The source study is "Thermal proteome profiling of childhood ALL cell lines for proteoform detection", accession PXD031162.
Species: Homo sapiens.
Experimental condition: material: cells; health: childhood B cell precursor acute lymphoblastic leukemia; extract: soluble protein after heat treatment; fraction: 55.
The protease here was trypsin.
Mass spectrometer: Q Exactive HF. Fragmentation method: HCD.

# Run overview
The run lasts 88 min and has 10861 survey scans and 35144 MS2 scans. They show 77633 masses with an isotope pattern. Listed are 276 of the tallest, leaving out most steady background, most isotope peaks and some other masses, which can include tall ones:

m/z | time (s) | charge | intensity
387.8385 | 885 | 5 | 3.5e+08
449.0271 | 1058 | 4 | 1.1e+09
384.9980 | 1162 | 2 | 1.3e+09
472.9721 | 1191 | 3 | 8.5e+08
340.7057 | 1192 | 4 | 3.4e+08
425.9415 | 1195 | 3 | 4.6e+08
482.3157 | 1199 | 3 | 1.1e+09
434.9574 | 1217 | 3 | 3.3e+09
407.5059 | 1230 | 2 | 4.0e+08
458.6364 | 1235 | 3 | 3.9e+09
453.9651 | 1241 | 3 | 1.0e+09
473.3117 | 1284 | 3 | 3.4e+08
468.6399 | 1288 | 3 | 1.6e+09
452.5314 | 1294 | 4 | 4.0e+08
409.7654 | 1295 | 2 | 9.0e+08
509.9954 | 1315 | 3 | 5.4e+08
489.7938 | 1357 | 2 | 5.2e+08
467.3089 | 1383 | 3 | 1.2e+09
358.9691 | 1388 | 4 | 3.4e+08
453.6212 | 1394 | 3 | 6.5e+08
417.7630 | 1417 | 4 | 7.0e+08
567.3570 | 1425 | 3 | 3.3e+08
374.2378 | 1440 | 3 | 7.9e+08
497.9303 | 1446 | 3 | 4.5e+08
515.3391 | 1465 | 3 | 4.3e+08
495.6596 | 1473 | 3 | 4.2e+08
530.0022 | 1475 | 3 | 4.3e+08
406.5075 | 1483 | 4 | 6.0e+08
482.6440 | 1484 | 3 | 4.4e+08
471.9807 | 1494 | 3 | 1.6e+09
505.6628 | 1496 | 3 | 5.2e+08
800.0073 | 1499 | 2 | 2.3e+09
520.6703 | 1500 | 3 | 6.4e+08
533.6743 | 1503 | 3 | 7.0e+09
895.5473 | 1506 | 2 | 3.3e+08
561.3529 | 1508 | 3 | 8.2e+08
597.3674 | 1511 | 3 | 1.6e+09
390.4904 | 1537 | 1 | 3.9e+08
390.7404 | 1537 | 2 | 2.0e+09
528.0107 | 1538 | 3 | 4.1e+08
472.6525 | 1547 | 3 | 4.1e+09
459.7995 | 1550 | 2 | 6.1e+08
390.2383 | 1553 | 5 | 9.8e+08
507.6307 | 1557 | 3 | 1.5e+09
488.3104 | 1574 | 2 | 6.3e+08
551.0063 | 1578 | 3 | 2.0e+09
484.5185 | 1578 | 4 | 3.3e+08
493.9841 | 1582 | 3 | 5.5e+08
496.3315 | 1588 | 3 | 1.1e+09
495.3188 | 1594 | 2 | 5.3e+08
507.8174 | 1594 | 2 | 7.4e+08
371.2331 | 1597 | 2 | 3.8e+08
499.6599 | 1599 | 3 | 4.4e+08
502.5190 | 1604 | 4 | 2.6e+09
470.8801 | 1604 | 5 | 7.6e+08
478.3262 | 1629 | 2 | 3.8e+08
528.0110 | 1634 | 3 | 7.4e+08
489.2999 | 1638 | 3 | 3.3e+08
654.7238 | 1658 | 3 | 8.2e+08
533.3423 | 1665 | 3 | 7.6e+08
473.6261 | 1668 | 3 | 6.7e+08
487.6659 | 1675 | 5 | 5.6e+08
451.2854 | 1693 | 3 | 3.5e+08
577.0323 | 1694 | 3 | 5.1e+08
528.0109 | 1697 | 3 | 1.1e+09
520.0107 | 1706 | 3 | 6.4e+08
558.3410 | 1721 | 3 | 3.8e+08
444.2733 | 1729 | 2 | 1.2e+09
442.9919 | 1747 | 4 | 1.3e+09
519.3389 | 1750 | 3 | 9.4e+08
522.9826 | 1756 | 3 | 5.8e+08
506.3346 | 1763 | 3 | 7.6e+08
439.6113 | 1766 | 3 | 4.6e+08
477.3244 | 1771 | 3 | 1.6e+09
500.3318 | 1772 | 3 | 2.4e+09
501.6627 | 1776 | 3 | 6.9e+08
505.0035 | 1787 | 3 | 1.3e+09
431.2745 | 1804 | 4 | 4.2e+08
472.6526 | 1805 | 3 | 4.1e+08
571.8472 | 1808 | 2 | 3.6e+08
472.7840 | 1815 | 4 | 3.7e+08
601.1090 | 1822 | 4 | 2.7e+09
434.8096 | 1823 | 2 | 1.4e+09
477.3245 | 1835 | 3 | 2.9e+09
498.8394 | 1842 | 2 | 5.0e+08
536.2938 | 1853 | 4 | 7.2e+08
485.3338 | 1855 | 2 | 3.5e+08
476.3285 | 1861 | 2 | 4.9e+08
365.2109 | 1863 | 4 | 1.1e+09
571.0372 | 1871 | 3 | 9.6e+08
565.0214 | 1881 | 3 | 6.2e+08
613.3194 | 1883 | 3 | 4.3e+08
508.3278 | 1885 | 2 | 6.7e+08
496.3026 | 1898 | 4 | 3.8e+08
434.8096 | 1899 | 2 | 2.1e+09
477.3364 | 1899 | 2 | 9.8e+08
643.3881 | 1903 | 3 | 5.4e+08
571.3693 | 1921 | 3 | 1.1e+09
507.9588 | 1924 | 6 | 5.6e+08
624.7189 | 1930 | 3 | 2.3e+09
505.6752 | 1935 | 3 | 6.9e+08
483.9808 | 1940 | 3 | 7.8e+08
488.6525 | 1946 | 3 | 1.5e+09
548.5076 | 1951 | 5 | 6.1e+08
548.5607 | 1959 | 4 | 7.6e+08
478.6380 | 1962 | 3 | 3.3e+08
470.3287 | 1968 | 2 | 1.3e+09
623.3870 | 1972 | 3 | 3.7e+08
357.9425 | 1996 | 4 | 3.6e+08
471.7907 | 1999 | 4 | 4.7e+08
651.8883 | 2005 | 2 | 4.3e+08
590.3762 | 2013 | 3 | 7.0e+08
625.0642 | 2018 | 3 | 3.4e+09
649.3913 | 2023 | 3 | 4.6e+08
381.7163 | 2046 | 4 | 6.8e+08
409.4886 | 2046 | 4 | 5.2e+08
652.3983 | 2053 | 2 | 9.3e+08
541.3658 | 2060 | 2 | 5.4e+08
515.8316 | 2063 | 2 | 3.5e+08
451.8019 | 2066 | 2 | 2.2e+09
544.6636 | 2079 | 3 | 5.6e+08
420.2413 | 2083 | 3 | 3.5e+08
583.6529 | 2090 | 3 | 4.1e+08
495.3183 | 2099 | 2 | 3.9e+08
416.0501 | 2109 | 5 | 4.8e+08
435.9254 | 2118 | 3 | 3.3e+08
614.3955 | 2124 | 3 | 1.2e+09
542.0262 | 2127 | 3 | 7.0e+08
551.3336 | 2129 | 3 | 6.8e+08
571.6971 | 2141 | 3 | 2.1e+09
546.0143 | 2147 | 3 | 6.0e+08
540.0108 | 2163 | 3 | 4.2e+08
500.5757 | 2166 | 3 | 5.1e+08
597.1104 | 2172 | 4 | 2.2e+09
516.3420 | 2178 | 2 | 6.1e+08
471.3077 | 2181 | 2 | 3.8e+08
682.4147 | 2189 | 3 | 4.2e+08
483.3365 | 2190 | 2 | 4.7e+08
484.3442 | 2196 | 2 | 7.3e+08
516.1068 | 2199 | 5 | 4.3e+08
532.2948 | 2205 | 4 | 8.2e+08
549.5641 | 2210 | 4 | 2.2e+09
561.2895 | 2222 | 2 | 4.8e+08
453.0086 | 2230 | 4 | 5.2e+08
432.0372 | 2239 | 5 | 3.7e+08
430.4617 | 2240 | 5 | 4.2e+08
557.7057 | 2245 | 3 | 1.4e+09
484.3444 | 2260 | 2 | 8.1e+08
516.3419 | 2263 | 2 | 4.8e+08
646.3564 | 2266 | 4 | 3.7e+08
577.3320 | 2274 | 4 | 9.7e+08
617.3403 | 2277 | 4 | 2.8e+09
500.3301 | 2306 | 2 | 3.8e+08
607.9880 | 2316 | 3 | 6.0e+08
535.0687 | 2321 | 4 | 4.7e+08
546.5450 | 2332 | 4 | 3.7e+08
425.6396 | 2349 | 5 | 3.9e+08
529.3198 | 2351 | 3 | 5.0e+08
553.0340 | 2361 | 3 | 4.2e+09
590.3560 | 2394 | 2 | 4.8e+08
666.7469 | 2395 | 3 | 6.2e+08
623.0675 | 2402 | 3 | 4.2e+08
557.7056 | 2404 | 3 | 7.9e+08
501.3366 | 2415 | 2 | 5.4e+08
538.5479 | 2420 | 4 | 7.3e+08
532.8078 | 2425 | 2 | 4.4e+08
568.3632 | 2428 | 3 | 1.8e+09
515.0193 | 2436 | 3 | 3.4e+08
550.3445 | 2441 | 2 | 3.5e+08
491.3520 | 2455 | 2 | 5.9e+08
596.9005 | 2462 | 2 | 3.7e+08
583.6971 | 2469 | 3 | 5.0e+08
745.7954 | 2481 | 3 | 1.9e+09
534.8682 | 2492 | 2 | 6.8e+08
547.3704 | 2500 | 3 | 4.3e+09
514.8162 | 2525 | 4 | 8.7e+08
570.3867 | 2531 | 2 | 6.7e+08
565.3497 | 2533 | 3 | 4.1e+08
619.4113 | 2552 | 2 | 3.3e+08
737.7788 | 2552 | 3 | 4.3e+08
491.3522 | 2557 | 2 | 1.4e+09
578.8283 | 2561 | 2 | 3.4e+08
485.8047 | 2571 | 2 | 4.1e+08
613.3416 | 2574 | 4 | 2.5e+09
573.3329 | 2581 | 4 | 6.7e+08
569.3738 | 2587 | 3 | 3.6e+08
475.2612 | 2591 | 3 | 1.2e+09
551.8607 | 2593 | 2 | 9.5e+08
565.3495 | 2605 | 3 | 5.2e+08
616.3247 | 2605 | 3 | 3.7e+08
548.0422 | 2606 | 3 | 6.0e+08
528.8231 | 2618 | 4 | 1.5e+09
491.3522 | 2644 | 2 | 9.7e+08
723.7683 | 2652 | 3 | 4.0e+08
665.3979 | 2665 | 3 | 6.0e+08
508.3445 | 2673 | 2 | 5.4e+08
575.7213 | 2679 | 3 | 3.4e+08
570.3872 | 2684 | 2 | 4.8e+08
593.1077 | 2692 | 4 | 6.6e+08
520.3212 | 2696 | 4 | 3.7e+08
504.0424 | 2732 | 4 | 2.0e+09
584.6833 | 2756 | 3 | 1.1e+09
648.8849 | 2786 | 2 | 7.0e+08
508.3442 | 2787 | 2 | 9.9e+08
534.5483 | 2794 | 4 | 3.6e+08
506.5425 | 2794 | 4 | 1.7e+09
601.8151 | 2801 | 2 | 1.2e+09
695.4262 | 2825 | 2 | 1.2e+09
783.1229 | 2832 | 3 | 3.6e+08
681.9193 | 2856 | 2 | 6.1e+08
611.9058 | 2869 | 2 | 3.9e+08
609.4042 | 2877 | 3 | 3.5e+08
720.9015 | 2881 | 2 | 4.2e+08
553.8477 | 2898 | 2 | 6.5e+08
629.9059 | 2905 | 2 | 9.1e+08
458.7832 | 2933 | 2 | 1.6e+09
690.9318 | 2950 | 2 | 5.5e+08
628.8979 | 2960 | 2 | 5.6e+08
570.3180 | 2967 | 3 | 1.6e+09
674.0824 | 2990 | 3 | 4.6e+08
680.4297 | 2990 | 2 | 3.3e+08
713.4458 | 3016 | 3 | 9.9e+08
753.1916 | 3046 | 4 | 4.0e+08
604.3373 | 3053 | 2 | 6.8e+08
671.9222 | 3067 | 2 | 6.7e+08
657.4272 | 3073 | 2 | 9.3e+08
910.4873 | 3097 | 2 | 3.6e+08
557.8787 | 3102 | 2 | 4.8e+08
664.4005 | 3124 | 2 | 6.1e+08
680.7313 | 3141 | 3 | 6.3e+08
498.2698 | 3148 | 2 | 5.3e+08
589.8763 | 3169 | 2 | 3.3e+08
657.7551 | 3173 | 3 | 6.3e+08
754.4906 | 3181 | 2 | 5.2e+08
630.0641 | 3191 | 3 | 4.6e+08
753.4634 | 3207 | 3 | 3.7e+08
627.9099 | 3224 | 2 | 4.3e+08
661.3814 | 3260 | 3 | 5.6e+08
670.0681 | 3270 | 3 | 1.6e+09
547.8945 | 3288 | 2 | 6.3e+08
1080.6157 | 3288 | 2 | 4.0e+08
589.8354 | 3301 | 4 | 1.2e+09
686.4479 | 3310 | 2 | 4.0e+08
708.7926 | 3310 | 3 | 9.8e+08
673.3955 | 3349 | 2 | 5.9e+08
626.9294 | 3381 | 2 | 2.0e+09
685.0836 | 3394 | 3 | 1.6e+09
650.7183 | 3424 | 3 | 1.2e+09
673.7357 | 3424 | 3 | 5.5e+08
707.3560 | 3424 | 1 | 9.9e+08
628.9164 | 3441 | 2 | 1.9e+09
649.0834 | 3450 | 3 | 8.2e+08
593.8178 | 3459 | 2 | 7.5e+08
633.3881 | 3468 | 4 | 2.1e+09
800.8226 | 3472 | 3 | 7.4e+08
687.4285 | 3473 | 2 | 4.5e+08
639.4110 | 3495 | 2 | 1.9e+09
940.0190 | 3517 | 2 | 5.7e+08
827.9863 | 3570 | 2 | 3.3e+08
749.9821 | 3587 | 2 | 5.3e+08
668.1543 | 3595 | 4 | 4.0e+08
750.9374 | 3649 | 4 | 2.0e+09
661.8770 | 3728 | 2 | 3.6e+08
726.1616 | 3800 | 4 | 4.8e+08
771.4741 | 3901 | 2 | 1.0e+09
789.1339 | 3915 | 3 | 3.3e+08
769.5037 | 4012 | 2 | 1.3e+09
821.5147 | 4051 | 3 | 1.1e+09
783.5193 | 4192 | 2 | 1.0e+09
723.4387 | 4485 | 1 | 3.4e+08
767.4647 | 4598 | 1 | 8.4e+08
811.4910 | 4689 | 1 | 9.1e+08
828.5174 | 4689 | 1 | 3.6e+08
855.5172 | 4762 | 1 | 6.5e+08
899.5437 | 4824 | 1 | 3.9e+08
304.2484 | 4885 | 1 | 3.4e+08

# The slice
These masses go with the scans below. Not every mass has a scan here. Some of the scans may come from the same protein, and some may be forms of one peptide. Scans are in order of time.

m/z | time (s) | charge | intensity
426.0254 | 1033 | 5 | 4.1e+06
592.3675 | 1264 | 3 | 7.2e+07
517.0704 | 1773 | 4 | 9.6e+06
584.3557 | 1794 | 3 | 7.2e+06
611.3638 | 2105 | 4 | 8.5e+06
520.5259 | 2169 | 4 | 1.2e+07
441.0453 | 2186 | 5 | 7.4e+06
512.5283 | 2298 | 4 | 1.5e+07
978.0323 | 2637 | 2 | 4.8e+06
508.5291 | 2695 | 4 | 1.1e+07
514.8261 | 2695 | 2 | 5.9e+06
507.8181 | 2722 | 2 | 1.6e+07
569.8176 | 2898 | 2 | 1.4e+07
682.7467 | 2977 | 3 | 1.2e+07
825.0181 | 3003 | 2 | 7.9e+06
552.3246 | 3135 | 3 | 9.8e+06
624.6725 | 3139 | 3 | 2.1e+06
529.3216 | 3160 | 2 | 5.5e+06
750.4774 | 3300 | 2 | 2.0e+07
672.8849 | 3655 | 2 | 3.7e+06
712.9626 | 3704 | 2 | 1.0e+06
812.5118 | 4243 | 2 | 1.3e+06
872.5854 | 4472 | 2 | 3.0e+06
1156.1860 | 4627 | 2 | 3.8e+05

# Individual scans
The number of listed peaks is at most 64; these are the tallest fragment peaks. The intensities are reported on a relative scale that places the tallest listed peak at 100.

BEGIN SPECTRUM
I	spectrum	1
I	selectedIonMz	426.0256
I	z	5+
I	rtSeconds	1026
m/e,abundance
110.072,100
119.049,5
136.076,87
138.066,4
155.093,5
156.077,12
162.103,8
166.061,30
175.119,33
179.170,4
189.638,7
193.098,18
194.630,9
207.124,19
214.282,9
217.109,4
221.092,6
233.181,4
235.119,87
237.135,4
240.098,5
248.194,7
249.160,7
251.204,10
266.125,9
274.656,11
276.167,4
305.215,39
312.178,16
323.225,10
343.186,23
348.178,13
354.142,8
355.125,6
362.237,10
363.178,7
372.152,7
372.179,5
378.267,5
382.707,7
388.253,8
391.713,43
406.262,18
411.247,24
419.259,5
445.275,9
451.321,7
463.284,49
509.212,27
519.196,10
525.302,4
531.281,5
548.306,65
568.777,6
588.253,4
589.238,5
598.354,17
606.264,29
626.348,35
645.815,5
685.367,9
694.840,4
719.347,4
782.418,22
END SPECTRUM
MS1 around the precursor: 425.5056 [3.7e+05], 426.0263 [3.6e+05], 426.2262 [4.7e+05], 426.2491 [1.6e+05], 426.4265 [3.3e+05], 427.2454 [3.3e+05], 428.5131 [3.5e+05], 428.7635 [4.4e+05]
Leading candidate: (+304.21)-TGYLPHQQDPHHVHR
Estimated confidence: near certain, 99%
Peak identities: 110.072 imm H, 136.076 imm Y, 175.119 y1, 193.098 internal GY-CO, 207.124 internal PH-CO, 221.092 internal GY, 235.119 internal PH, 237.135 internal HV, 266.125 internal HQ, 274.656 y4^2, 305.215 intact tag, 312.178 y2, 343.186 y5^2, 363.178 internal PHQ, 372.152 internal QQD, 372.179 internal PHH, 378.267 a1, 391.713 y6^2, 406.262 b1, 411.247 y3, 445.275 b2-H2O, 463.284 b2, 509.212 internal HQQD, 531.281 y4-NH3, 548.306 y4, 568.777 y9-NH3^2, 598.354 a3, 606.264 internal PHQQD, 626.348 b3, 645.815 y10^2, 685.367 y5, 782.418 y6

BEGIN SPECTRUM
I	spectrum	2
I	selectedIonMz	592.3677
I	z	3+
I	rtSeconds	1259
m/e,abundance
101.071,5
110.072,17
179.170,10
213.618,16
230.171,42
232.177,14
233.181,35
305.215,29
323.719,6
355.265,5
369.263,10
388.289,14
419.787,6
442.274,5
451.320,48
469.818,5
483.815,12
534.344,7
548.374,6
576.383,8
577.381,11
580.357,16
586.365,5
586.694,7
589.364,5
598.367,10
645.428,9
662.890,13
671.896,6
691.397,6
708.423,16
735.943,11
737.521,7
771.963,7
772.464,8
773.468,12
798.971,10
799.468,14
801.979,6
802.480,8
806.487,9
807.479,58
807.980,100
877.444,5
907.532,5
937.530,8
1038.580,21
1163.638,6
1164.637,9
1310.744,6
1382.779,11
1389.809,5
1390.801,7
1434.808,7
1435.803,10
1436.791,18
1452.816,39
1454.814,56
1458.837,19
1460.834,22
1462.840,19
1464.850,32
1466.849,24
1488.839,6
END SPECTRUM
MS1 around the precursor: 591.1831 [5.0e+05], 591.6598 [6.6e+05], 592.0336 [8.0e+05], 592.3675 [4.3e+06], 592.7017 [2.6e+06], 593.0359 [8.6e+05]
Leading candidate: not identified

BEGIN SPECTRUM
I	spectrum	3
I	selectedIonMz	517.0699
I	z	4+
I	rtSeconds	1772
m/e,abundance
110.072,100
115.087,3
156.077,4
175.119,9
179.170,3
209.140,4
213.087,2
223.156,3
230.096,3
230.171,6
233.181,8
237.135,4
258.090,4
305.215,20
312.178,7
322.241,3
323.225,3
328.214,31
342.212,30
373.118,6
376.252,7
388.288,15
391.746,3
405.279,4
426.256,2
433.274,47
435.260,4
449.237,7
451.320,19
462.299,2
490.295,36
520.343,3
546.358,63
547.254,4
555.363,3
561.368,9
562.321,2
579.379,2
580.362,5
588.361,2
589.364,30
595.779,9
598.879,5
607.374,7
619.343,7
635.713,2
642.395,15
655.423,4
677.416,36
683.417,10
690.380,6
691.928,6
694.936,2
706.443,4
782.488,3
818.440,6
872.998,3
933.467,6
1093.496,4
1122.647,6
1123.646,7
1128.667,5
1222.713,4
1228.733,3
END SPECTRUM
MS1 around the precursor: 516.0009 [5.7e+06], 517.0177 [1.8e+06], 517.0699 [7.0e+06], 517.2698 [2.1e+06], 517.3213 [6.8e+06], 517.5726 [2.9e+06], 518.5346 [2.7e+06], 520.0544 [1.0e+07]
Leading candidate: (+304.21)-QLHVSSK(+304.21)PEK(+304.21)
Estimated confidence: near certain, 99%
Peak identities: 110.072 imm H, 209.140 internal HV-CO, 237.135 internal HV, 305.215 intact tag, 342.212 b3^2, 391.746 b4^2, 405.279 a1, 426.256 b5-H2O^2, 433.274 b1, 435.260 b5^2, 451.320 y1, 520.343 internal SK(+304.21), 546.358 b2, 555.363 y4^2, 580.362 y2, 589.364 internal SSK(+304.21)-H2O, 598.879 y5^2, 607.374 internal SSK(+304.21), 642.395 y6^2, 655.423 a3, 677.416 y3, 683.417 b3, 691.928 y7^2, 694.936 b7^2, 706.443 internal VSSK(+304.21), 782.488 b4

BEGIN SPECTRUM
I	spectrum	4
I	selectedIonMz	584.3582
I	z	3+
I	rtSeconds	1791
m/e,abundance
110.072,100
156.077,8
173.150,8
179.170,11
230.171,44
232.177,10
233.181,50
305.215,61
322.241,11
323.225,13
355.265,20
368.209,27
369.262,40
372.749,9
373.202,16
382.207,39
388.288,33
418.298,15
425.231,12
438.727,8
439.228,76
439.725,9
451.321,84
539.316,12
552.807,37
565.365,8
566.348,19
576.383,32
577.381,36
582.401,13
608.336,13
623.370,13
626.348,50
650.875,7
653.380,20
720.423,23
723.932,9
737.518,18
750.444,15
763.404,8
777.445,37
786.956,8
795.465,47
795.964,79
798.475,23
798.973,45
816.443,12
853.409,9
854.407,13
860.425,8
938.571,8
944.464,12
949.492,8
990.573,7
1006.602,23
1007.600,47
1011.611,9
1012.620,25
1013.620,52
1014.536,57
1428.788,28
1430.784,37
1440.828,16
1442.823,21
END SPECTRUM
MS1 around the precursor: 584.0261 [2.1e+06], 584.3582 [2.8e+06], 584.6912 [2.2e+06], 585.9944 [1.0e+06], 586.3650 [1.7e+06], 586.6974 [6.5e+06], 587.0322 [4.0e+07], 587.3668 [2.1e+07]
Leading candidate: (+304.21)-K(+304.21)PTYSDK(+304.21)
Estimated confidence: near certain, 98%
Peak identities: 305.215 intact tag, 369.262 b1^2, 451.321 y1, 566.348 y2, 650.875 b6^2, 653.380 y3, 737.518 b1, 816.443 y4, 1014.536 y6

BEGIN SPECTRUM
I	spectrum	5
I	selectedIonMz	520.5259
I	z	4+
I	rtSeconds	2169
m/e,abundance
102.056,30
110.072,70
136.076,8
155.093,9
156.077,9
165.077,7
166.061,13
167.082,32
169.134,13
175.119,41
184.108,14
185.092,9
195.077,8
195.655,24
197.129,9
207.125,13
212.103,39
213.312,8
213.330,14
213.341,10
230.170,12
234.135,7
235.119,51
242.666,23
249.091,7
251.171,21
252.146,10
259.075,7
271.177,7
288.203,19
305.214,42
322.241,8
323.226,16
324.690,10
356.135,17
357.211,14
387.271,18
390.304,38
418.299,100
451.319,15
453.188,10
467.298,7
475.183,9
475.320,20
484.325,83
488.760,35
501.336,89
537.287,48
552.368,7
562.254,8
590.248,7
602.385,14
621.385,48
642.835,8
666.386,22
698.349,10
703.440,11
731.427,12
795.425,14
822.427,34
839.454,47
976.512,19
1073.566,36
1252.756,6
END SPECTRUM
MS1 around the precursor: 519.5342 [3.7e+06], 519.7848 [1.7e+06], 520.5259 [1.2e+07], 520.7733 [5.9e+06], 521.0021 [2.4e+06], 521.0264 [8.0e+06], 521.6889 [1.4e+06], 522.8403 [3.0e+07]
Leading candidate: (+304.21)-ITM(+15.99)EPNPHW(+31.99)HPVLR
Estimated confidence: very likely, 90%
Peak identities: 102.056 imm E, 110.072 imm H, 169.134 internal PV-CO, 175.119 y1, 184.108 internal PN-CO, 197.129 internal PV, 207.125 internal PH-CO, 212.103 internal PN, 235.119 internal PH, 242.666 y4^2, 249.091 internal TM(+15.99), 271.177 y2-NH3, 288.203 y2, 305.214 intact tag, 356.135 internal HW(+31.99), 387.271 y3, 390.304 a1, 418.299 b1, 453.188 internal PHW(+31.99), 467.298 y4-NH3, 475.183 internal TM(+15.99)EP, 484.325 y4, 488.760 y7^2, 501.336 b2-H2O, 537.287 y8^2, 590.248 internal PHW(+31.99)H, 602.385 b3-CH4SO, 621.385 y5, 642.835 y10^2, 666.386 b3, 698.349 y11-H2O^2, 731.427 b4-CH4SO, 795.425 b4, 822.427 y6-NH3, 839.454 y6, 976.512 y7, 1073.566 y8

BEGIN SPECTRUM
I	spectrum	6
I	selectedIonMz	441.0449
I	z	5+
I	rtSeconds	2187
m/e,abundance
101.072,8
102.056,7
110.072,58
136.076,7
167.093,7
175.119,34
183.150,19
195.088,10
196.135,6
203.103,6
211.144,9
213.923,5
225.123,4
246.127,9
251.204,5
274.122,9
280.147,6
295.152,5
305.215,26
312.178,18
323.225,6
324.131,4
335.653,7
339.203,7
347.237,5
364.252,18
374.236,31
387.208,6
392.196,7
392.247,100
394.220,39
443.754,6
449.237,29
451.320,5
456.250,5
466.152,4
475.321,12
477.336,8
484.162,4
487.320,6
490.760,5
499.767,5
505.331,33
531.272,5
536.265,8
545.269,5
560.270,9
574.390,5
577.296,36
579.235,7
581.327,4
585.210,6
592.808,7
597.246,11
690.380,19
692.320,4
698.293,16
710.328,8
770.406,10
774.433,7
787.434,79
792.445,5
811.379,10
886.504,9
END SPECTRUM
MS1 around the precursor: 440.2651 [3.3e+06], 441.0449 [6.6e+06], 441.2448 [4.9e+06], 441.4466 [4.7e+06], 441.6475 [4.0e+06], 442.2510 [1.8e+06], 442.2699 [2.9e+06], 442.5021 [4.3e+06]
Leading candidate: (+304.21)-SLTEGHC(+57.02)LIVPLQHHR
Estimated confidence: near certain, 99%
Peak identities: 101.072 imm Q, 102.056 imm E, 110.072 imm H, 167.093 internal GH-CO, 175.119 y1, 183.150 internal PL-CO, 195.088 internal GH, 211.144 internal PL, 225.123 y3^2, 246.127 internal C(+57.02)L-CO, 274.122 internal C(+57.02)L, 295.152 y2-NH3, 305.215 intact tag, 312.178 y2, 324.131 internal EGH, 339.203 internal PLQ, 364.252 a1, 387.208 internal C(+57.02)LI, 392.247 b1, 394.220 y6^2, 443.754 y7^2, 449.237 y3, 456.250 b6-H2O^2, 477.336 a2, 484.162 internal EGHC(+57.02), 487.320 b2-H2O, 505.331 b2, 536.265 b7-H2O^2, 545.269 b7^2, 560.270 y4-NH3, 577.296 y4, 592.808 b8-H2O^2, 690.380 y5, 770.406 y6-NH3, 774.433 b5-H2O, 787.434 y6, 792.445 b5, 886.504 y7

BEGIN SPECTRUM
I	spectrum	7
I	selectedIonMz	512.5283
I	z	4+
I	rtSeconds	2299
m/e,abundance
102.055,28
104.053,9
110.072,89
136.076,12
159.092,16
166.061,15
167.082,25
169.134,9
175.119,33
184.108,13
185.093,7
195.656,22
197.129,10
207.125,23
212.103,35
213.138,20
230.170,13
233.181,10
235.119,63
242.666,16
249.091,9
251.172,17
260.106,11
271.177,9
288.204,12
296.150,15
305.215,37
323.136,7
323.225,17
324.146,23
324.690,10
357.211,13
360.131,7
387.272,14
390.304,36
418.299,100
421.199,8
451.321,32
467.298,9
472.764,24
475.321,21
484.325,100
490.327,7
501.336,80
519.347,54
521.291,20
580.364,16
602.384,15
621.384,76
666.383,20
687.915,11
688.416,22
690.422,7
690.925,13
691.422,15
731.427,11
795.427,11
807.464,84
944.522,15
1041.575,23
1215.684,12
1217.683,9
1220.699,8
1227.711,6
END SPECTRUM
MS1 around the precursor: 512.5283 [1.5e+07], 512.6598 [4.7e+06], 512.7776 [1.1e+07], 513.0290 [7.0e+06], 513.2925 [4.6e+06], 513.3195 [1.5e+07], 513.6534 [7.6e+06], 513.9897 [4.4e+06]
Compared with scan 5, this peptide measures about 31.99 Da lighter. The peaks in common include that scan's b3, b4, y1, y2, y3, y4, y4^2 and y5. Moved by the same mass, divided by the ion's charge: that scan's y6 to 807.464, y7 to 944.522, y7^2 to 472.764, y8 to 1041.575, y8^2 to 521.291.
Leading candidate: (+304.21)-ITM(+15.99)EPNPHWHPVLR
Estimated confidence: near certain, 99%
Peak identities: 102.055 imm E, 104.053 imm M, 110.072 imm H, 159.092 imm W, 169.134 internal PV-CO, 175.119 y1, 184.108 internal PN-CO, 197.129 internal PV, 207.125 internal PH-CO, 212.103 internal PN, 235.119 internal PH, 242.666 y4^2, 249.091 internal TM(+15.99), 271.177 y2-NH3, 288.204 y2, 296.150 internal HW-CO, 305.215 intact tag, 324.146 internal HW, 387.272 y3, 390.304 a1, 418.299 b1, 421.199 internal PHW, 467.298 y4-NH3, 472.764 y7^2, 484.325 y4, 501.336 b2-H2O, 519.347 b2, 521.291 y8^2, 602.384 b3-CH4SO, 621.384 y5, 666.383 b3, 731.427 b4-CH4SO, 795.427 b4, 807.464 y6, 944.522 y7, 1041.575 y8

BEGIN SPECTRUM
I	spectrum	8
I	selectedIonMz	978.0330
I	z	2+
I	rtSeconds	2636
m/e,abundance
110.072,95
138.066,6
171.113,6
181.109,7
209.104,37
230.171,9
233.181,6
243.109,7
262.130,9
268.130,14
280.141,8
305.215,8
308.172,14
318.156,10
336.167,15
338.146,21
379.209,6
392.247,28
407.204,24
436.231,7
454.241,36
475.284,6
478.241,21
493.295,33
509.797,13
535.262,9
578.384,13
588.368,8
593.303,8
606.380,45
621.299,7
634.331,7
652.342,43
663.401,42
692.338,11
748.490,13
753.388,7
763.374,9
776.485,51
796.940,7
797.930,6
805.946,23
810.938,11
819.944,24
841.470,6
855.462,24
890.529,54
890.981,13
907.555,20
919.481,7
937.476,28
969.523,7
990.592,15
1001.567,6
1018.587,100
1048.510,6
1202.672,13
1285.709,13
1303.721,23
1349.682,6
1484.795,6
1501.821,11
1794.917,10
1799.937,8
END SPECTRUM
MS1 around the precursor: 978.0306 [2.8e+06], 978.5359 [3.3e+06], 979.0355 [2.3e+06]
Leading candidate: (+304.21)-STIGLNQPSTPTHAAGV
Estimated confidence: near certain, 99%
Peak identities: 110.072 imm H, 171.113 internal IG, 181.109 internal HA-CO, 209.104 internal HA, 243.109 internal NQ, 280.141 internal HAA, 305.215 intact tag, 318.156 internal PTH-H2O, 336.167 internal PTH, 392.247 b1, 407.204 internal PTHA, 454.241 y5, 475.284 b2-H2O, 478.241 internal PTHAA, 493.295 b2, 535.262 internal PTHAAG, 578.384 a3, 588.368 b3-H2O, 606.380 b3, 621.299 internal PSTPTH, 634.331 y7-H2O, 652.342 y7, 663.401 b4, 748.490 a5, 753.388 y8, 776.485 b5, 810.938 b13-H2O^2, 819.944 b13^2, 855.462 b14^2, 890.529 b6, 890.981 b15^2, 937.476 y10, 969.523 prec-NH3^2, 990.592 a7, 1001.567 b7-NH3, 1018.587 b7, 1048.510 y11-NH3, 1202.672 b9, 1285.709 b10-H2O, 1303.721 b10, 1349.682 y14, 1484.795 b12-NH3, 1501.821 b12

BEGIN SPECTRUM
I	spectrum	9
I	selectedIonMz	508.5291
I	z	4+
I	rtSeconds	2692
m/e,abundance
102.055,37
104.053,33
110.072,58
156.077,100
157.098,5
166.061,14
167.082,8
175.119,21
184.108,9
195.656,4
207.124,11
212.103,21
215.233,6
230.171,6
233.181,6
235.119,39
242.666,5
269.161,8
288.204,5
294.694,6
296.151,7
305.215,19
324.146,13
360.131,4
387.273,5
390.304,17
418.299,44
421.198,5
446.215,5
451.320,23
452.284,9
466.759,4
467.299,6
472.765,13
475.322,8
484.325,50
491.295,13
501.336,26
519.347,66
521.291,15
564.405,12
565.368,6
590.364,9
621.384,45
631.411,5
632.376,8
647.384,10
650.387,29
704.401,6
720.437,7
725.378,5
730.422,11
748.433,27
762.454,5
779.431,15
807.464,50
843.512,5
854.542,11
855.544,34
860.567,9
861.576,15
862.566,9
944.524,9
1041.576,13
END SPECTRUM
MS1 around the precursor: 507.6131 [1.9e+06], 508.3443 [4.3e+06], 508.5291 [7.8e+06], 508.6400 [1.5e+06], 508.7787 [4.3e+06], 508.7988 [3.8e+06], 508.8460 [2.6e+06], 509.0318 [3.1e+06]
Against scan 7, this peptide measures about 16.00 Da lighter. The peaks in common include scan 7's y4, y4^2, y5, y6, y7, y7^2, y8 and y8^2. Moved by the same mass: that scan's b3 to 650.387, b4 to 779.431.
Leading candidate: (+304.21)-ITMEPNPHWHPVLR
Estimated confidence: near certain, 99%
Peak identities: 102.055 imm E, 104.053 imm M, 110.072 imm H, 175.119 y1, 184.108 internal PN-CO, 207.124 internal PH-CO, 212.103 internal PN, 235.119 internal PH, 242.666 y4^2, 288.204 y2, 296.151 internal HW-CO, 305.215 intact tag, 324.146 internal HW, 387.273 y3, 390.304 a1, 418.299 b1, 421.198 internal PHW, 446.215 internal PNPH, 467.299 y4-NH3, 472.765 y7^2, 484.325 y4, 501.336 b2-H2O, 519.347 b2, 521.291 y8^2, 621.384 y5, 632.376 b3-H2O, 650.387 b3, 779.431 b4, 807.464 y6, 944.524 y7, 1041.576 y8

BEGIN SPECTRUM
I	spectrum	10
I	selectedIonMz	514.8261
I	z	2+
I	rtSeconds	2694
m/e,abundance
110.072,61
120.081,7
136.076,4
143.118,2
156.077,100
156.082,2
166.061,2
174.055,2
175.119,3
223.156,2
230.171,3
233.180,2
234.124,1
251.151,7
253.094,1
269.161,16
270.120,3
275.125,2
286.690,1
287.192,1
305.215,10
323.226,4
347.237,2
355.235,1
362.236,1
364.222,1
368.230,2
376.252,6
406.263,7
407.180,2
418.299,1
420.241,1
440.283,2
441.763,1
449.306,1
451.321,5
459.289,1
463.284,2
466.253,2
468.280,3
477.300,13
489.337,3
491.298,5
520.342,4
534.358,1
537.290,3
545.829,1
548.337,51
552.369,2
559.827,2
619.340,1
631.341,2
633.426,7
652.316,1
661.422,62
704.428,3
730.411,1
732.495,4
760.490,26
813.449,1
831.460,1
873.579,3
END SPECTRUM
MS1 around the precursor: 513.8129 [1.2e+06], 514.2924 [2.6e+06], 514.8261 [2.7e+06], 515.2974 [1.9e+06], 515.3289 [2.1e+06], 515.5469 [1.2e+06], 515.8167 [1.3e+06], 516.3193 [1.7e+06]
Leading candidate: (+304.21)-TAALVLH
Estimated confidence: near certain, 98%
Peak identities: 110.072 imm H, 156.077 y1, 251.151 y2-H2O, 269.161 y2, 305.215 intact tag, 355.235 internal AALV, 368.230 y3, 406.263 b1, 449.306 a2, 459.289 b2-H2O, 477.300 b2, 520.342 a3, 548.337 b3, 633.426 a4, 661.422 b4, 732.495 a5, 760.490 b5, 873.579 b6

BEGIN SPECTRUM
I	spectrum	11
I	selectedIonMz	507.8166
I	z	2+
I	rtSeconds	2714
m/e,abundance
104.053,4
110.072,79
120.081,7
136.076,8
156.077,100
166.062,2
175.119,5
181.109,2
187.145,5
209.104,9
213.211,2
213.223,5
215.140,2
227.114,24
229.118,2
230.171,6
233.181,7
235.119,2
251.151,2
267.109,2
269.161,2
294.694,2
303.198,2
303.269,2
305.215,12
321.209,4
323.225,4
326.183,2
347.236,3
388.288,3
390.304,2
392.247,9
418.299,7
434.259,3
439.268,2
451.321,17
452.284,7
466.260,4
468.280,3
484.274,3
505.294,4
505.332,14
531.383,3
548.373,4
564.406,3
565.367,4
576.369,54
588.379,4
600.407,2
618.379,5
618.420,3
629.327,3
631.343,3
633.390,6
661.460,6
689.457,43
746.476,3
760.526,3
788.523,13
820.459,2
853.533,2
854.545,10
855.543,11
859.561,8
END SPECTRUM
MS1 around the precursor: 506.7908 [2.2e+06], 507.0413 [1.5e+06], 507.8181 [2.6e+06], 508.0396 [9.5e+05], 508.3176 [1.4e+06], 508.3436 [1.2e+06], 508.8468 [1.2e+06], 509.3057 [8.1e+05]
Leading candidate: (+304.21)-SLALVAH
Estimated confidence: near certain, 99%
Peak identities: 110.072 imm H, 156.077 y1, 209.104 y2-H2O, 227.114 y2, 305.215 intact tag, 326.183 y3, 392.247 b1, 439.268 y4, 505.332 b2, 548.373 a3, 576.369 b3, 661.460 a4, 689.457 b4, 760.526 a5, 788.523 b5, 859.561 b6

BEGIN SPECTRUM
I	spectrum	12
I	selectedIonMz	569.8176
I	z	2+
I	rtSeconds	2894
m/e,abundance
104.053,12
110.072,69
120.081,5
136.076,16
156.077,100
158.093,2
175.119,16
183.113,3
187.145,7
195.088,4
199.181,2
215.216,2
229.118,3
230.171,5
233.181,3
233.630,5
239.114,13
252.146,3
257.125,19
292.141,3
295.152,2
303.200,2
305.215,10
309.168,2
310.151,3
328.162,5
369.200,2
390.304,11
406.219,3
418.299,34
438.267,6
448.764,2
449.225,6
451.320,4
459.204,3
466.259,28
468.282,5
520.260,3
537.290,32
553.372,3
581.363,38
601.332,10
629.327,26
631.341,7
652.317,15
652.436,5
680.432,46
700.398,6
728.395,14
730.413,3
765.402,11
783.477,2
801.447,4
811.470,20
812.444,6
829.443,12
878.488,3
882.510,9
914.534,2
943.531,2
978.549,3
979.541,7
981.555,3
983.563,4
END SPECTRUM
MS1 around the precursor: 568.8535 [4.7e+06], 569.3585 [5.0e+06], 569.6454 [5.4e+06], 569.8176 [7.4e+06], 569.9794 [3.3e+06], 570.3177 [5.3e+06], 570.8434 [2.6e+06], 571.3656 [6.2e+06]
Leading candidate: (+304.21)-IYVMATH
Estimated confidence: near certain, 98%
Peak identities: 104.053 imm M, 110.072 imm H, 136.076 imm Y, 156.077 y1, 239.114 y2-H2O, 257.125 y2, 305.215 intact tag, 310.151 y3-H2O, 328.162 y3, 390.304 a1, 418.299 b1, 459.204 y4, 553.372 a2, 581.363 b2, 652.436 a3, 680.432 b3, 783.477 a4, 811.470 b4, 882.510 b5, 983.563 b6

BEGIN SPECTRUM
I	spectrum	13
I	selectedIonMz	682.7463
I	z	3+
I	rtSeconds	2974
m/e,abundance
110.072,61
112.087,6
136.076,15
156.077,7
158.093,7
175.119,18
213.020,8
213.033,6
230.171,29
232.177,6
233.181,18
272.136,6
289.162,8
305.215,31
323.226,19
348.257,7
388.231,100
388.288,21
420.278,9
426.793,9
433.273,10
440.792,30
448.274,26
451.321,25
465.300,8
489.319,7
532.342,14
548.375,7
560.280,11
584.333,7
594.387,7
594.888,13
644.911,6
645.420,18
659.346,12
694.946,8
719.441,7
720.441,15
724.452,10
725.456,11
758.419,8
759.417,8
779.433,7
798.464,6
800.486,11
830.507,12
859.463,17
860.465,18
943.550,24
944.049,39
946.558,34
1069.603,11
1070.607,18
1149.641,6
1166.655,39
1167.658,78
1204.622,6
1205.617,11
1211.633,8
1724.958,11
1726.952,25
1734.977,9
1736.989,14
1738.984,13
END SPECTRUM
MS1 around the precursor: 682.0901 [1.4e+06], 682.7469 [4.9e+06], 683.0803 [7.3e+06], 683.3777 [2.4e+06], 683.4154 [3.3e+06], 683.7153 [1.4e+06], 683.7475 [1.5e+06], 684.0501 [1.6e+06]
Leading candidate: (+304.21)-E(+14.02)K(+304.21)PPITVVGDVGGR
Estimated confidence: very likely, 90%
Peak identities: 112.087 imm R-NH3, 158.093 y1-NH3, 175.119 y1, 272.136 y3-NH3, 289.162 y3, 305.215 intact tag, 388.231 y4, 420.278 a1, 440.792 b2^2, 448.274 b1, 489.319 b3^2, 560.280 y6, 594.387 b5^2, 644.911 b6^2, 659.346 y7, 758.419 y8, 859.463 y9, 860.465 y9 isotope, 1069.603 y11, 1166.655 y12

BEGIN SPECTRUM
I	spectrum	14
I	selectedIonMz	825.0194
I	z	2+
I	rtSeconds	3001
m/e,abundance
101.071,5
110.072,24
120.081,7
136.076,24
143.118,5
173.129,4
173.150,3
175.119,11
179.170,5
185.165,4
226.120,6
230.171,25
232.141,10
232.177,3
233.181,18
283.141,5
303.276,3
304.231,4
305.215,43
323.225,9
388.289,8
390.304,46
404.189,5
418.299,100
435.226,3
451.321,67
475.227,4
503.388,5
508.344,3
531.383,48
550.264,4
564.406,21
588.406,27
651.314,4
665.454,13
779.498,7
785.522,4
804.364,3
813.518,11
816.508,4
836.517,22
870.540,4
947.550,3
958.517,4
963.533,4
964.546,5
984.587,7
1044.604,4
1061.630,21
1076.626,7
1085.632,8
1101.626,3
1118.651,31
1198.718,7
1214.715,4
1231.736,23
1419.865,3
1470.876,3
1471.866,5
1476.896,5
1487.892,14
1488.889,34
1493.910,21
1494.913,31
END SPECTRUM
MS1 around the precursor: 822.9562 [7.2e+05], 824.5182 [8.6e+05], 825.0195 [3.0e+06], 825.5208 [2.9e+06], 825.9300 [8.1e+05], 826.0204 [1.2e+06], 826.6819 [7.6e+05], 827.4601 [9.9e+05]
Leading candidate: (+304.21)-ILGPQGNTIK(+304.21)
Estimated confidence: near certain, 99%
Peak identities: 101.071 imm Q, 226.120 internal PQ, 283.141 internal GPQ, 305.215 intact tag, 390.304 a1, 418.299 b1, 451.321 y1, 503.388 a2, 531.383 b2, 564.406 y2, 588.406 b3, 665.454 y3, 779.498 y4, 785.522 a5, 813.518 b5, 816.508 prec-NH3^2, 836.517 y5, 870.540 b6, 947.550 y6-NH3, 984.587 b7, 1044.604 y7-NH3, 1061.630 y7, 1085.632 b8, 1101.626 y8-NH3, 1118.651 y8, 1198.718 b9, 1214.715 y9-NH3, 1231.736 y9

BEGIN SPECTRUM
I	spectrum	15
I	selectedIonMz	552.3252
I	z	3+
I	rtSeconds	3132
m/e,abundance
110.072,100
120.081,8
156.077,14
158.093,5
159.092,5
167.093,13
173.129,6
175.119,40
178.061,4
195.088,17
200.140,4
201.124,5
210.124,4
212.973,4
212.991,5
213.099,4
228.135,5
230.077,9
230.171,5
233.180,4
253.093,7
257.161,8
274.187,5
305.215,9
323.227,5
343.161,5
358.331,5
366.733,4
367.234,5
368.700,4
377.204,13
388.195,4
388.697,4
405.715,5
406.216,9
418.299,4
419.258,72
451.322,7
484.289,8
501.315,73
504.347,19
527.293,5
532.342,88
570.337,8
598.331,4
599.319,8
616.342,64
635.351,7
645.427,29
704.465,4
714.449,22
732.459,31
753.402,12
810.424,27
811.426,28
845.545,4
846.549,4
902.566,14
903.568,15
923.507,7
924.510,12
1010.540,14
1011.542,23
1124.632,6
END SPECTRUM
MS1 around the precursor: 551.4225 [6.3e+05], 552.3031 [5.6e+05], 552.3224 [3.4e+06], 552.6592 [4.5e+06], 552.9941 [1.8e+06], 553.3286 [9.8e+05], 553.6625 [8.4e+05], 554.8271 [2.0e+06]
Leading candidate: (+304.21)-NLLSLGHN(+0.98)NIVR
Estimated confidence: near certain, 99%
Peak identities: 110.072 imm H, 158.093 y1-NH3, 167.093 internal GH-CO, 173.129 internal LS-CO, 175.119 y1, 195.088 internal GH, 200.140 internal NI-CO, 201.124 internal LS, 228.135 internal NI, 230.077 internal N(+0.98)N, 253.093 internal HN(+0.98), 257.161 y2-NH3, 274.187 y2, 305.215 intact tag, 343.161 internal N(+0.98)NI, 377.204 y6^2, 405.715 y7^2, 419.258 b1, 484.289 y4-NH3, 501.315 y4, 504.347 a2, 532.342 b2, 599.319 y5-NH3, 616.342 y5, 645.427 b3, 704.465 a4, 714.449 b4-H2O, 732.459 b4, 753.402 y6, 810.424 y7, 811.426 y7 isotope, 845.545 b5, 902.566 b6, 903.568 b6 isotope, 923.507 y8, 1010.540 y9

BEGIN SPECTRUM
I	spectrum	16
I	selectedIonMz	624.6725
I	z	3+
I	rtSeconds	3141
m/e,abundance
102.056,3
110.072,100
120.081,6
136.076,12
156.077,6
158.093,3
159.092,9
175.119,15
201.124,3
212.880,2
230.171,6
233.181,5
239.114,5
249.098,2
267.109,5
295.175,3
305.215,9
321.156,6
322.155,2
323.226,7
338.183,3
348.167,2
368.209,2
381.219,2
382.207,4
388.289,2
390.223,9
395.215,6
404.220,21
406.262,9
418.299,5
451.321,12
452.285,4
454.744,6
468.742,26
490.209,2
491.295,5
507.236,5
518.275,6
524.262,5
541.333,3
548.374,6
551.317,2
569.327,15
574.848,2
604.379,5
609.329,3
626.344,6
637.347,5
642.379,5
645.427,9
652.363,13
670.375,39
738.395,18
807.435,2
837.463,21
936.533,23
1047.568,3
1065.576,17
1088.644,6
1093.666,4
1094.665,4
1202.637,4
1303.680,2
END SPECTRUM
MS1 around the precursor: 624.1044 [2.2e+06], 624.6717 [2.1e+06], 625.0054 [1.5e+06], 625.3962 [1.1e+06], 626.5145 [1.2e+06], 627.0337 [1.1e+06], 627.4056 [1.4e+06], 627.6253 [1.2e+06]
Leading candidate: (+304.21)-TYTHEVVTLWYR
Estimated confidence: near certain, 99%
Peak identities: 102.056 imm E, 110.072 imm H, 136.076 imm Y, 158.093 y1-NH3, 159.092 imm W, 175.119 y1, 201.124 internal VT, 239.114 internal TH, 249.098 internal HE-H2O, 267.109 internal HE, 305.215 intact tag, 321.156 y2-NH3, 338.183 y2, 395.215 b4-H2O^2, 404.220 b4^2, 406.262 b1, 468.742 b5^2, 507.236 y3-NH3, 518.275 b6^2, 524.262 y3, 541.333 a2, 551.317 b2-H2O, 569.327 b2, 609.329 b8-H2O^2, 637.347 y4, 642.379 a3, 652.363 b3-H2O, 670.375 b3, 738.395 y5, 807.435 b4, 837.463 y6, 936.533 y7, 1047.568 y8-H2O, 1065.576 y8, 1202.637 y9, 1303.680 y10

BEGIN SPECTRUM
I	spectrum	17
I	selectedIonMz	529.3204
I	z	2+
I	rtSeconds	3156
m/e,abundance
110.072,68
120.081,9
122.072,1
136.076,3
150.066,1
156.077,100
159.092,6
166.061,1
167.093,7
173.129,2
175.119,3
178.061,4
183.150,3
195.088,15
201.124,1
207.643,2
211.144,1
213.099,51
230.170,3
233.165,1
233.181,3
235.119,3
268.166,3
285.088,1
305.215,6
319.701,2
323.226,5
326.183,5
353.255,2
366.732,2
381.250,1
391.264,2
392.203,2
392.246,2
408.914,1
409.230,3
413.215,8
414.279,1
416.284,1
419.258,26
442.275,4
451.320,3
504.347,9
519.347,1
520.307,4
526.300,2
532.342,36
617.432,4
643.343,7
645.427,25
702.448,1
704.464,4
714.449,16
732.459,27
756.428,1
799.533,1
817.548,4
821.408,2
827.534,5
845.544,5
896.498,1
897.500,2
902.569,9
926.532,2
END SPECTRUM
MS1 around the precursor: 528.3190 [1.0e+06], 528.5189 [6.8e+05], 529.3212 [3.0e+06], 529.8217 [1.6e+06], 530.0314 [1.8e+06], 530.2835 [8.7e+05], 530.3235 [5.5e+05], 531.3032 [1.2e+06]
Relative to scan 15, the neutral mass is about 597.33 Da lighter. The peaks in common include scan 15's b1, b2, b3, b4, b5 and b6. Shifted by that mass: that scan's y6 to 156.077 (y1 here), y7 to 213.099 (y2 here), y8 to 326.183 (y3 here), y9 to 413.215 (y4 here).
Leading candidate: (+304.21)-NLLSLGH
Estimated confidence: near certain, 99%
Peak identities: 110.072 imm H, 156.077 y1, 173.129 internal LS-CO, 195.088 y2-H2O, 201.124 internal LS, 213.099 y2, 305.215 intact tag, 326.183 y3, 391.264 a1, 413.215 y4, 419.258 b1, 504.347 a2, 526.300 y5, 532.342 b2, 617.432 a3, 645.427 b3, 704.464 a4, 714.449 b4-H2O, 732.459 b4, 817.548 a5, 827.534 b5-H2O, 845.544 b5, 902.569 b6

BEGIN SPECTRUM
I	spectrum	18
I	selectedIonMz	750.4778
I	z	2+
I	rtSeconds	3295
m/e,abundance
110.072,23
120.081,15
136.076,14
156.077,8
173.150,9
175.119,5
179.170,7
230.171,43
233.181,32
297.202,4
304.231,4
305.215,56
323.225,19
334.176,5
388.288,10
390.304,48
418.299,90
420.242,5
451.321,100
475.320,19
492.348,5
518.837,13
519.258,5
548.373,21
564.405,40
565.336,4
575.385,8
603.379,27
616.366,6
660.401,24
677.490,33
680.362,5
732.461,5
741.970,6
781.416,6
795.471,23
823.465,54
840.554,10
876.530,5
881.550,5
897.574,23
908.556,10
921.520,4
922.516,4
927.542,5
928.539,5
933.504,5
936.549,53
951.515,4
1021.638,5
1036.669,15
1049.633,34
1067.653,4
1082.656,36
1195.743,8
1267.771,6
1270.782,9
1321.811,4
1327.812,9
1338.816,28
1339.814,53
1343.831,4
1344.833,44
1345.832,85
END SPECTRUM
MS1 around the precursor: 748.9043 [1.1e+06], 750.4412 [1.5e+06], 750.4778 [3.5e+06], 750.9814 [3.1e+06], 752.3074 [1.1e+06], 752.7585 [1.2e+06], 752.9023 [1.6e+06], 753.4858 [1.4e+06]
Leading candidate: (+304.21)-IGQGYLIK(+304.21)
Estimated confidence: near certain, 99%
Peak identities: 136.076 imm Y, 305.215 intact tag, 334.176 internal GYL, 390.304 a1, 418.299 b1, 451.321 y1, 475.320 b2, 564.405 y2, 575.385 a3, 603.379 b3, 660.401 b4, 677.490 y3, 741.970 prec-NH3^2, 795.471 a5, 823.465 b5, 840.554 y4, 897.574 y5, 908.556 a6, 936.549 b6, 1021.638 a7, 1049.633 b7, 1082.656 y7

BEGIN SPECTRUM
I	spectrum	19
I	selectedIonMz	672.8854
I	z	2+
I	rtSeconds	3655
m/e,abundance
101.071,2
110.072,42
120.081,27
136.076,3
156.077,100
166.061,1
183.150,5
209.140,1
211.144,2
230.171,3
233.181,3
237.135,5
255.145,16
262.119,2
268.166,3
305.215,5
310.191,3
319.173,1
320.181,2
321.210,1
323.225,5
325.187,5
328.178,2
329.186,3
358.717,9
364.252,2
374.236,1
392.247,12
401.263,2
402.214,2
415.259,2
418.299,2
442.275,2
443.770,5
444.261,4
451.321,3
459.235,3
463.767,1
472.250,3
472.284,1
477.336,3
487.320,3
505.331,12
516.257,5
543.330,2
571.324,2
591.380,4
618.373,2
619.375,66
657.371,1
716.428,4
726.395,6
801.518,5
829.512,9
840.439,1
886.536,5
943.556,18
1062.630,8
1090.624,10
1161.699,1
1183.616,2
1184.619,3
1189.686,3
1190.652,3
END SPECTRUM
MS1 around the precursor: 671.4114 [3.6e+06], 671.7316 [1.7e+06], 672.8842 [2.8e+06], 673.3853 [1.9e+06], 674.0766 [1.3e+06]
Leading candidate: (+304.21)-SINPLGGFVH
Estimated confidence: near certain, 99%
Peak identities: 110.072 imm H, 120.081 imm F, 156.077 y1, 183.150 internal PL-CO, 211.144 internal PL, 237.135 y2-H2O, 255.145 y2, 262.119 internal GGF, 268.166 internal PLG, 305.215 intact tag, 325.187 internal INP, 364.252 a1, 392.247 b1, 402.214 y3, 459.235 y4, 477.336 a2, 487.320 b2-H2O, 505.331 b2, 516.257 y5, 571.324 internal PLGGFV, 591.380 a3, 619.375 b3, 716.428 b4, 726.395 y7, 801.518 a5, 829.512 b5, 840.439 y8, 886.536 b6, 943.556 b7, 1062.630 a8, 1090.624 b8, 1161.699 a9, 1189.686 b9

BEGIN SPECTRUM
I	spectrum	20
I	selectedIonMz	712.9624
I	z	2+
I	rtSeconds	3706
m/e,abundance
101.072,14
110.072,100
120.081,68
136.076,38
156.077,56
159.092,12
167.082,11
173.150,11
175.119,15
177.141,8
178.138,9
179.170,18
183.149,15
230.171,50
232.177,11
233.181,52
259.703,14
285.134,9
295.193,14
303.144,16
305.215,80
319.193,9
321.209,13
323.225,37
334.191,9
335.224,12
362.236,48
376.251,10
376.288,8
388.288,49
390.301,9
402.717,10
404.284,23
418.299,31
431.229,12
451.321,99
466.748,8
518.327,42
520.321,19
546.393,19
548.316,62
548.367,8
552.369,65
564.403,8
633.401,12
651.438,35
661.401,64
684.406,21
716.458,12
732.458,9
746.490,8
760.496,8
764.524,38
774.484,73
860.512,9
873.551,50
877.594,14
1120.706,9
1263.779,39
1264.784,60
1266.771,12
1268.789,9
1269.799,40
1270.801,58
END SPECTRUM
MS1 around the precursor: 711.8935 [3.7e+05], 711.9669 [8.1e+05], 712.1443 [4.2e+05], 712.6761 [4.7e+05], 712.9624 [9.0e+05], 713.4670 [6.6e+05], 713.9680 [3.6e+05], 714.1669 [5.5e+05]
Leading candidate: (+304.21)-GWILVTK(+304.21)
Estimated confidence: near certain, 99%
Peak identities: 159.092 imm W, 305.215 intact tag, 362.236 b1, 451.321 y1, 520.321 a2, 548.316 b2, 552.369 y2, 633.401 a3, 651.438 y3, 661.401 b3, 746.490 a4, 764.524 y4, 774.484 b4, 873.551 b5

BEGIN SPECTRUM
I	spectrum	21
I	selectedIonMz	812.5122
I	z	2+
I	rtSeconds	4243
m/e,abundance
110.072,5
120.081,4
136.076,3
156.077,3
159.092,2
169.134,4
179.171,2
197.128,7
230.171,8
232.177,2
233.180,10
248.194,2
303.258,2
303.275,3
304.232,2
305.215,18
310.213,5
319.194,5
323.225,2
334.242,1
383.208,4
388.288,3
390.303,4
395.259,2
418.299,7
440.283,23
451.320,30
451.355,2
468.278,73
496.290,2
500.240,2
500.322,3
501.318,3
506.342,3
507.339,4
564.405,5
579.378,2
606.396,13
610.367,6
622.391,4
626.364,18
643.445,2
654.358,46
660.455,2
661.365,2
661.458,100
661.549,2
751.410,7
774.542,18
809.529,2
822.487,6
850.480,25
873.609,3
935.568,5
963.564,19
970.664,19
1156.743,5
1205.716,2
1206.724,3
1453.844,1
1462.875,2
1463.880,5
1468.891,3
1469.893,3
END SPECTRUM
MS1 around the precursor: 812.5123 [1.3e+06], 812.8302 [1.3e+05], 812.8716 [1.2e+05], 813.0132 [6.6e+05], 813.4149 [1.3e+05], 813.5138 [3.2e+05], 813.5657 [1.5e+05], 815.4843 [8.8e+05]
Leading candidate: (+304.21)-YWPVIPLK(+304.21)
Estimated confidence: near certain, 99%
Peak identities: 136.076 imm Y, 159.092 imm W, 169.134 internal PV-CO, 197.128 internal PV, 305.215 intact tag, 310.213 internal PVI, 383.208 internal WPV, 440.283 a1, 451.320 y1, 468.278 b1, 496.290 internal WPVI, 564.405 y2, 626.364 a2, 643.445 y3-H2O, 654.358 b2, 661.458 y3, 751.410 b3, 774.542 y4, 822.487 a4, 850.480 b4, 873.609 y5, 935.568 a5, 963.564 b5, 970.664 y6, 1156.743 y7

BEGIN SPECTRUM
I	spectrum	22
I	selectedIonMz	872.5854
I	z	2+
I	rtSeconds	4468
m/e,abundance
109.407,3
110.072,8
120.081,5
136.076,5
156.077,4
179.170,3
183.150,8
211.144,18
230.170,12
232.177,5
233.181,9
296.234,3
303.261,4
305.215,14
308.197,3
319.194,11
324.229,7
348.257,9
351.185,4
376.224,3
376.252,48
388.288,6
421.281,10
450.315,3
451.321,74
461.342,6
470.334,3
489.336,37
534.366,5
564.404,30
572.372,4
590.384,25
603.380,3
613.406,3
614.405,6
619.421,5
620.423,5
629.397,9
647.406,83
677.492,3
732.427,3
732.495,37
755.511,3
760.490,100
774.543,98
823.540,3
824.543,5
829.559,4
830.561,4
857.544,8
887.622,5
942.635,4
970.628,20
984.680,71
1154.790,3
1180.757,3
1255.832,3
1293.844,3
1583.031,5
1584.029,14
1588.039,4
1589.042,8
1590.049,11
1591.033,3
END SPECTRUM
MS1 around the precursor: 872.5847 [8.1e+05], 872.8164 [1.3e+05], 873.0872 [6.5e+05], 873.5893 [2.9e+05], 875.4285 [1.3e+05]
Leading candidate: (+304.21)-ALTGIPLPLIK(+304.21)
Estimated confidence: near certain, 99%
Peak identities: 183.150 internal IP-CO, 211.144 internal IP, 305.215 intact tag, 308.197 internal PLP, 324.229 internal IPL, 348.257 a1, 376.252 b1, 421.281 internal IPLP, 451.321 y1, 461.342 a2, 489.336 b2, 534.366 internal PLPLI, 564.404 y2, 572.372 b3-H2O, 590.384 b3, 619.421 y9-H2O^2, 629.397 b4-H2O, 647.406 b4, 677.492 y3, 732.495 a5, 760.490 b5, 774.543 y4, 857.544 b6, 887.622 y5, 942.635 a7, 970.628 b7, 984.680 y6, 1154.790 y8, 1180.757 b9, 1255.832 y9, 1293.844 b10

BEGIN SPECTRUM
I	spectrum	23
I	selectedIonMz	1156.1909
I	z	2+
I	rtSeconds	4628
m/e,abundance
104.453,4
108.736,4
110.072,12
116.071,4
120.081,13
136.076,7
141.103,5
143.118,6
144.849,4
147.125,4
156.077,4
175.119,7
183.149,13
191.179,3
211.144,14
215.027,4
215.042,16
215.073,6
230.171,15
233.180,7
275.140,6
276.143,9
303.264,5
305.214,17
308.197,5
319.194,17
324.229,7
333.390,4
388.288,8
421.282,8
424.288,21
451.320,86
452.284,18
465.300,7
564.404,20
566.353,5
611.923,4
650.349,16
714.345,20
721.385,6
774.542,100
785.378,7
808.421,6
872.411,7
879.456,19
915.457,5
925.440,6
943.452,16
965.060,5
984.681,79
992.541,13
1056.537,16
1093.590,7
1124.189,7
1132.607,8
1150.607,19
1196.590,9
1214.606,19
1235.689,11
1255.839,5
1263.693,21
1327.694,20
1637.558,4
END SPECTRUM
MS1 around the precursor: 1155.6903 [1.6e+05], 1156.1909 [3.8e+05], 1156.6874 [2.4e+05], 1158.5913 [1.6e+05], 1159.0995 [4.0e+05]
Compared with scan 22, the neutral mass is about 567.21 Da heavier. Shared peaks include that scan's y1, y2, y4, y6 and y9. Moved by the same mass: that scan's b1 to 943.452 (b6 here), b2 to 1056.537 (b7 here), b4 to 1214.606 (b9 here), b5 to 1327.694 (b10 here).
Leading candidate: (+304.21)-FM(+15.99)DASALTGIPLPLIK(+304.21)
Estimated confidence: near certain, 99%
Peak identities: 120.081 imm F, 183.149 internal IP-CO, 211.144 internal IP, 305.214 intact tag, 308.197 internal PLP, 324.229 internal IPL, 421.282 internal IPLP, 424.288 a1, 451.320 y1, 452.284 b1, 564.404 y2, 650.349 b3-CH4SO, 714.345 b3, 721.385 b4-CH4SO, 774.542 y4, 785.378 b4, 808.421 b5-CH4SO, 872.411 b5, 879.456 b6-CH4SO, 915.457 a6, 925.440 b6-H2O, 943.452 b6, 984.681 y6, 992.541 b7-CH4SO, 1056.537 b7, 1093.590 b8-CH4SO, 1124.189 prec-CH4SO^2, 1150.607 b9-CH4SO, 1196.590 b9-H2O, 1214.606 b9, 1255.839 y9, 1263.693 b10-CH4SO, 1327.694 b10

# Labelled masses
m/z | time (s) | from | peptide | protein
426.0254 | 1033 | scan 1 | (+304.21)-TGYLPHQQDPHHVHR | DMXL1
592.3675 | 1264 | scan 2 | unknown | -
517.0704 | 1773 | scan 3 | (+304.21)-QLHVSSK(+304.21)PEK(+304.21) | FAM114A2
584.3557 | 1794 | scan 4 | (+304.21)-K(+304.21)PTYSDK(+304.21) | CWF19L2
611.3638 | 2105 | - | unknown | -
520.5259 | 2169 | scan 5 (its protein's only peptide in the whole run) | (+304.21)-ITM(+15.99)EPNPHW(+31.99)HPVLR | ALKBH3 (rests on one peptide)
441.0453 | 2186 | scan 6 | (+304.21)-SLTEGHC(+57.02)LIVPLQHHR | CWF19L2
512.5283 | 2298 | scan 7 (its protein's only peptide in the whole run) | (+304.21)-ITM(+15.99)EPNPHWHPVLR | ALKBH3 (rests on one peptide)
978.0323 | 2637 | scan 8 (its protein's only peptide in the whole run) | (+304.21)-STIGLNQPSTPTHAAGV | MAP2K1 (rests on one peptide)
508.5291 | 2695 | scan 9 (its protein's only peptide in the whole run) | (+304.21)-ITMEPNPHWHPVLR | ALKBH3 (rests on one peptide)
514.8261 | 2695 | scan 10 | (+304.21)-TAALVLH | FAM114A2
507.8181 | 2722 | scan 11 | (+304.21)-SLALVAH | DMXL1
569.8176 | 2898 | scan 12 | (+304.21)-IYVMATH | PRPSAP1
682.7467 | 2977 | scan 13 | (+304.21)-E(+14.02)K(+304.21)PPITVVGDVGGR | PRPSAP1 (or a close relative)
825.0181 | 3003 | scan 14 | (+304.21)-ILGPQGNTIK(+304.21) | KHDRBS1
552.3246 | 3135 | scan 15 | (+304.21)-NLLSLGHN(+0.98)NIVR | CSTF1
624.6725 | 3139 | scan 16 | (+304.21)-TYTHEVVTLWYR | CDK2 (or a close relative)
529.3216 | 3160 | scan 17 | (+304.21)-NLLSLGH | CSTF1
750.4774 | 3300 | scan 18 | (+304.21)-IGQGYLIK(+304.21) | RPL3
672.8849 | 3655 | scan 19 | (+304.21)-SINPLGGFVH | RPL3
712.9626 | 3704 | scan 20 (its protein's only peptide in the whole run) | (+304.21)-GWILVTK(+304.21) | SNX17 (rests on one peptide)
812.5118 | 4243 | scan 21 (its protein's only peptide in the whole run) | (+304.21)-YWPVIPLK(+304.21) | GEMIN8 (rests on one peptide)
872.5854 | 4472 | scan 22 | (+304.21)-ALTGIPLPLIK(+304.21) | CDK2
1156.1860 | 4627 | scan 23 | (+304.21)-FM(+15.99)DASALTGIPLPLIK(+304.21) | CDK2

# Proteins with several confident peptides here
- Scans 1 and 11: 2 peptides of DmX-like protein 1 (DMXL1, Q9Y485). These scans cover residues 324-345 of its 3027 residues.
- Scans 3 and 10: 2 peptides of Protein FAM114A2 (FAM114A2, Q9NRY5). These scans cover residues 319-328 and 396-402 of its 505 residues.
- Scans 4 and 6: 2 peptides of CWF19-like protein 2 (CWF19L2, Q2TBE0). These scans cover residues 289-295 and 705-720 of its 894 residues.
- Scans 12 and 13: 2 peptides of Phosphoribosyl pyrophosphate synthase-associated protein 1 (PRPSAP1, Q14558). These scans cover residues 237-250 and 280-286 of its 356 residues. 1 of the peptides could also come from a close relative.
- Scans 15 and 17: 2 peptides of Cleavage stimulation factor subunit 1 (CSTF1, Q05048). These scans cover residues 390-401 of its 431 residues.
- Scans 16, 22 and 23: 3 peptides of Cyclin-dependent kinase 2 (CDK2, P24941). These scans cover residues 90-105 and 158-169 of its 298 residues. 1 of the peptides could also come from a close relative.
- Scans 18 and 19: 2 peptides of Large ribosomal subunit protein uL3 (RPL3, P39023). These scans cover residues 287-294 and 313-322 of its 403 residues.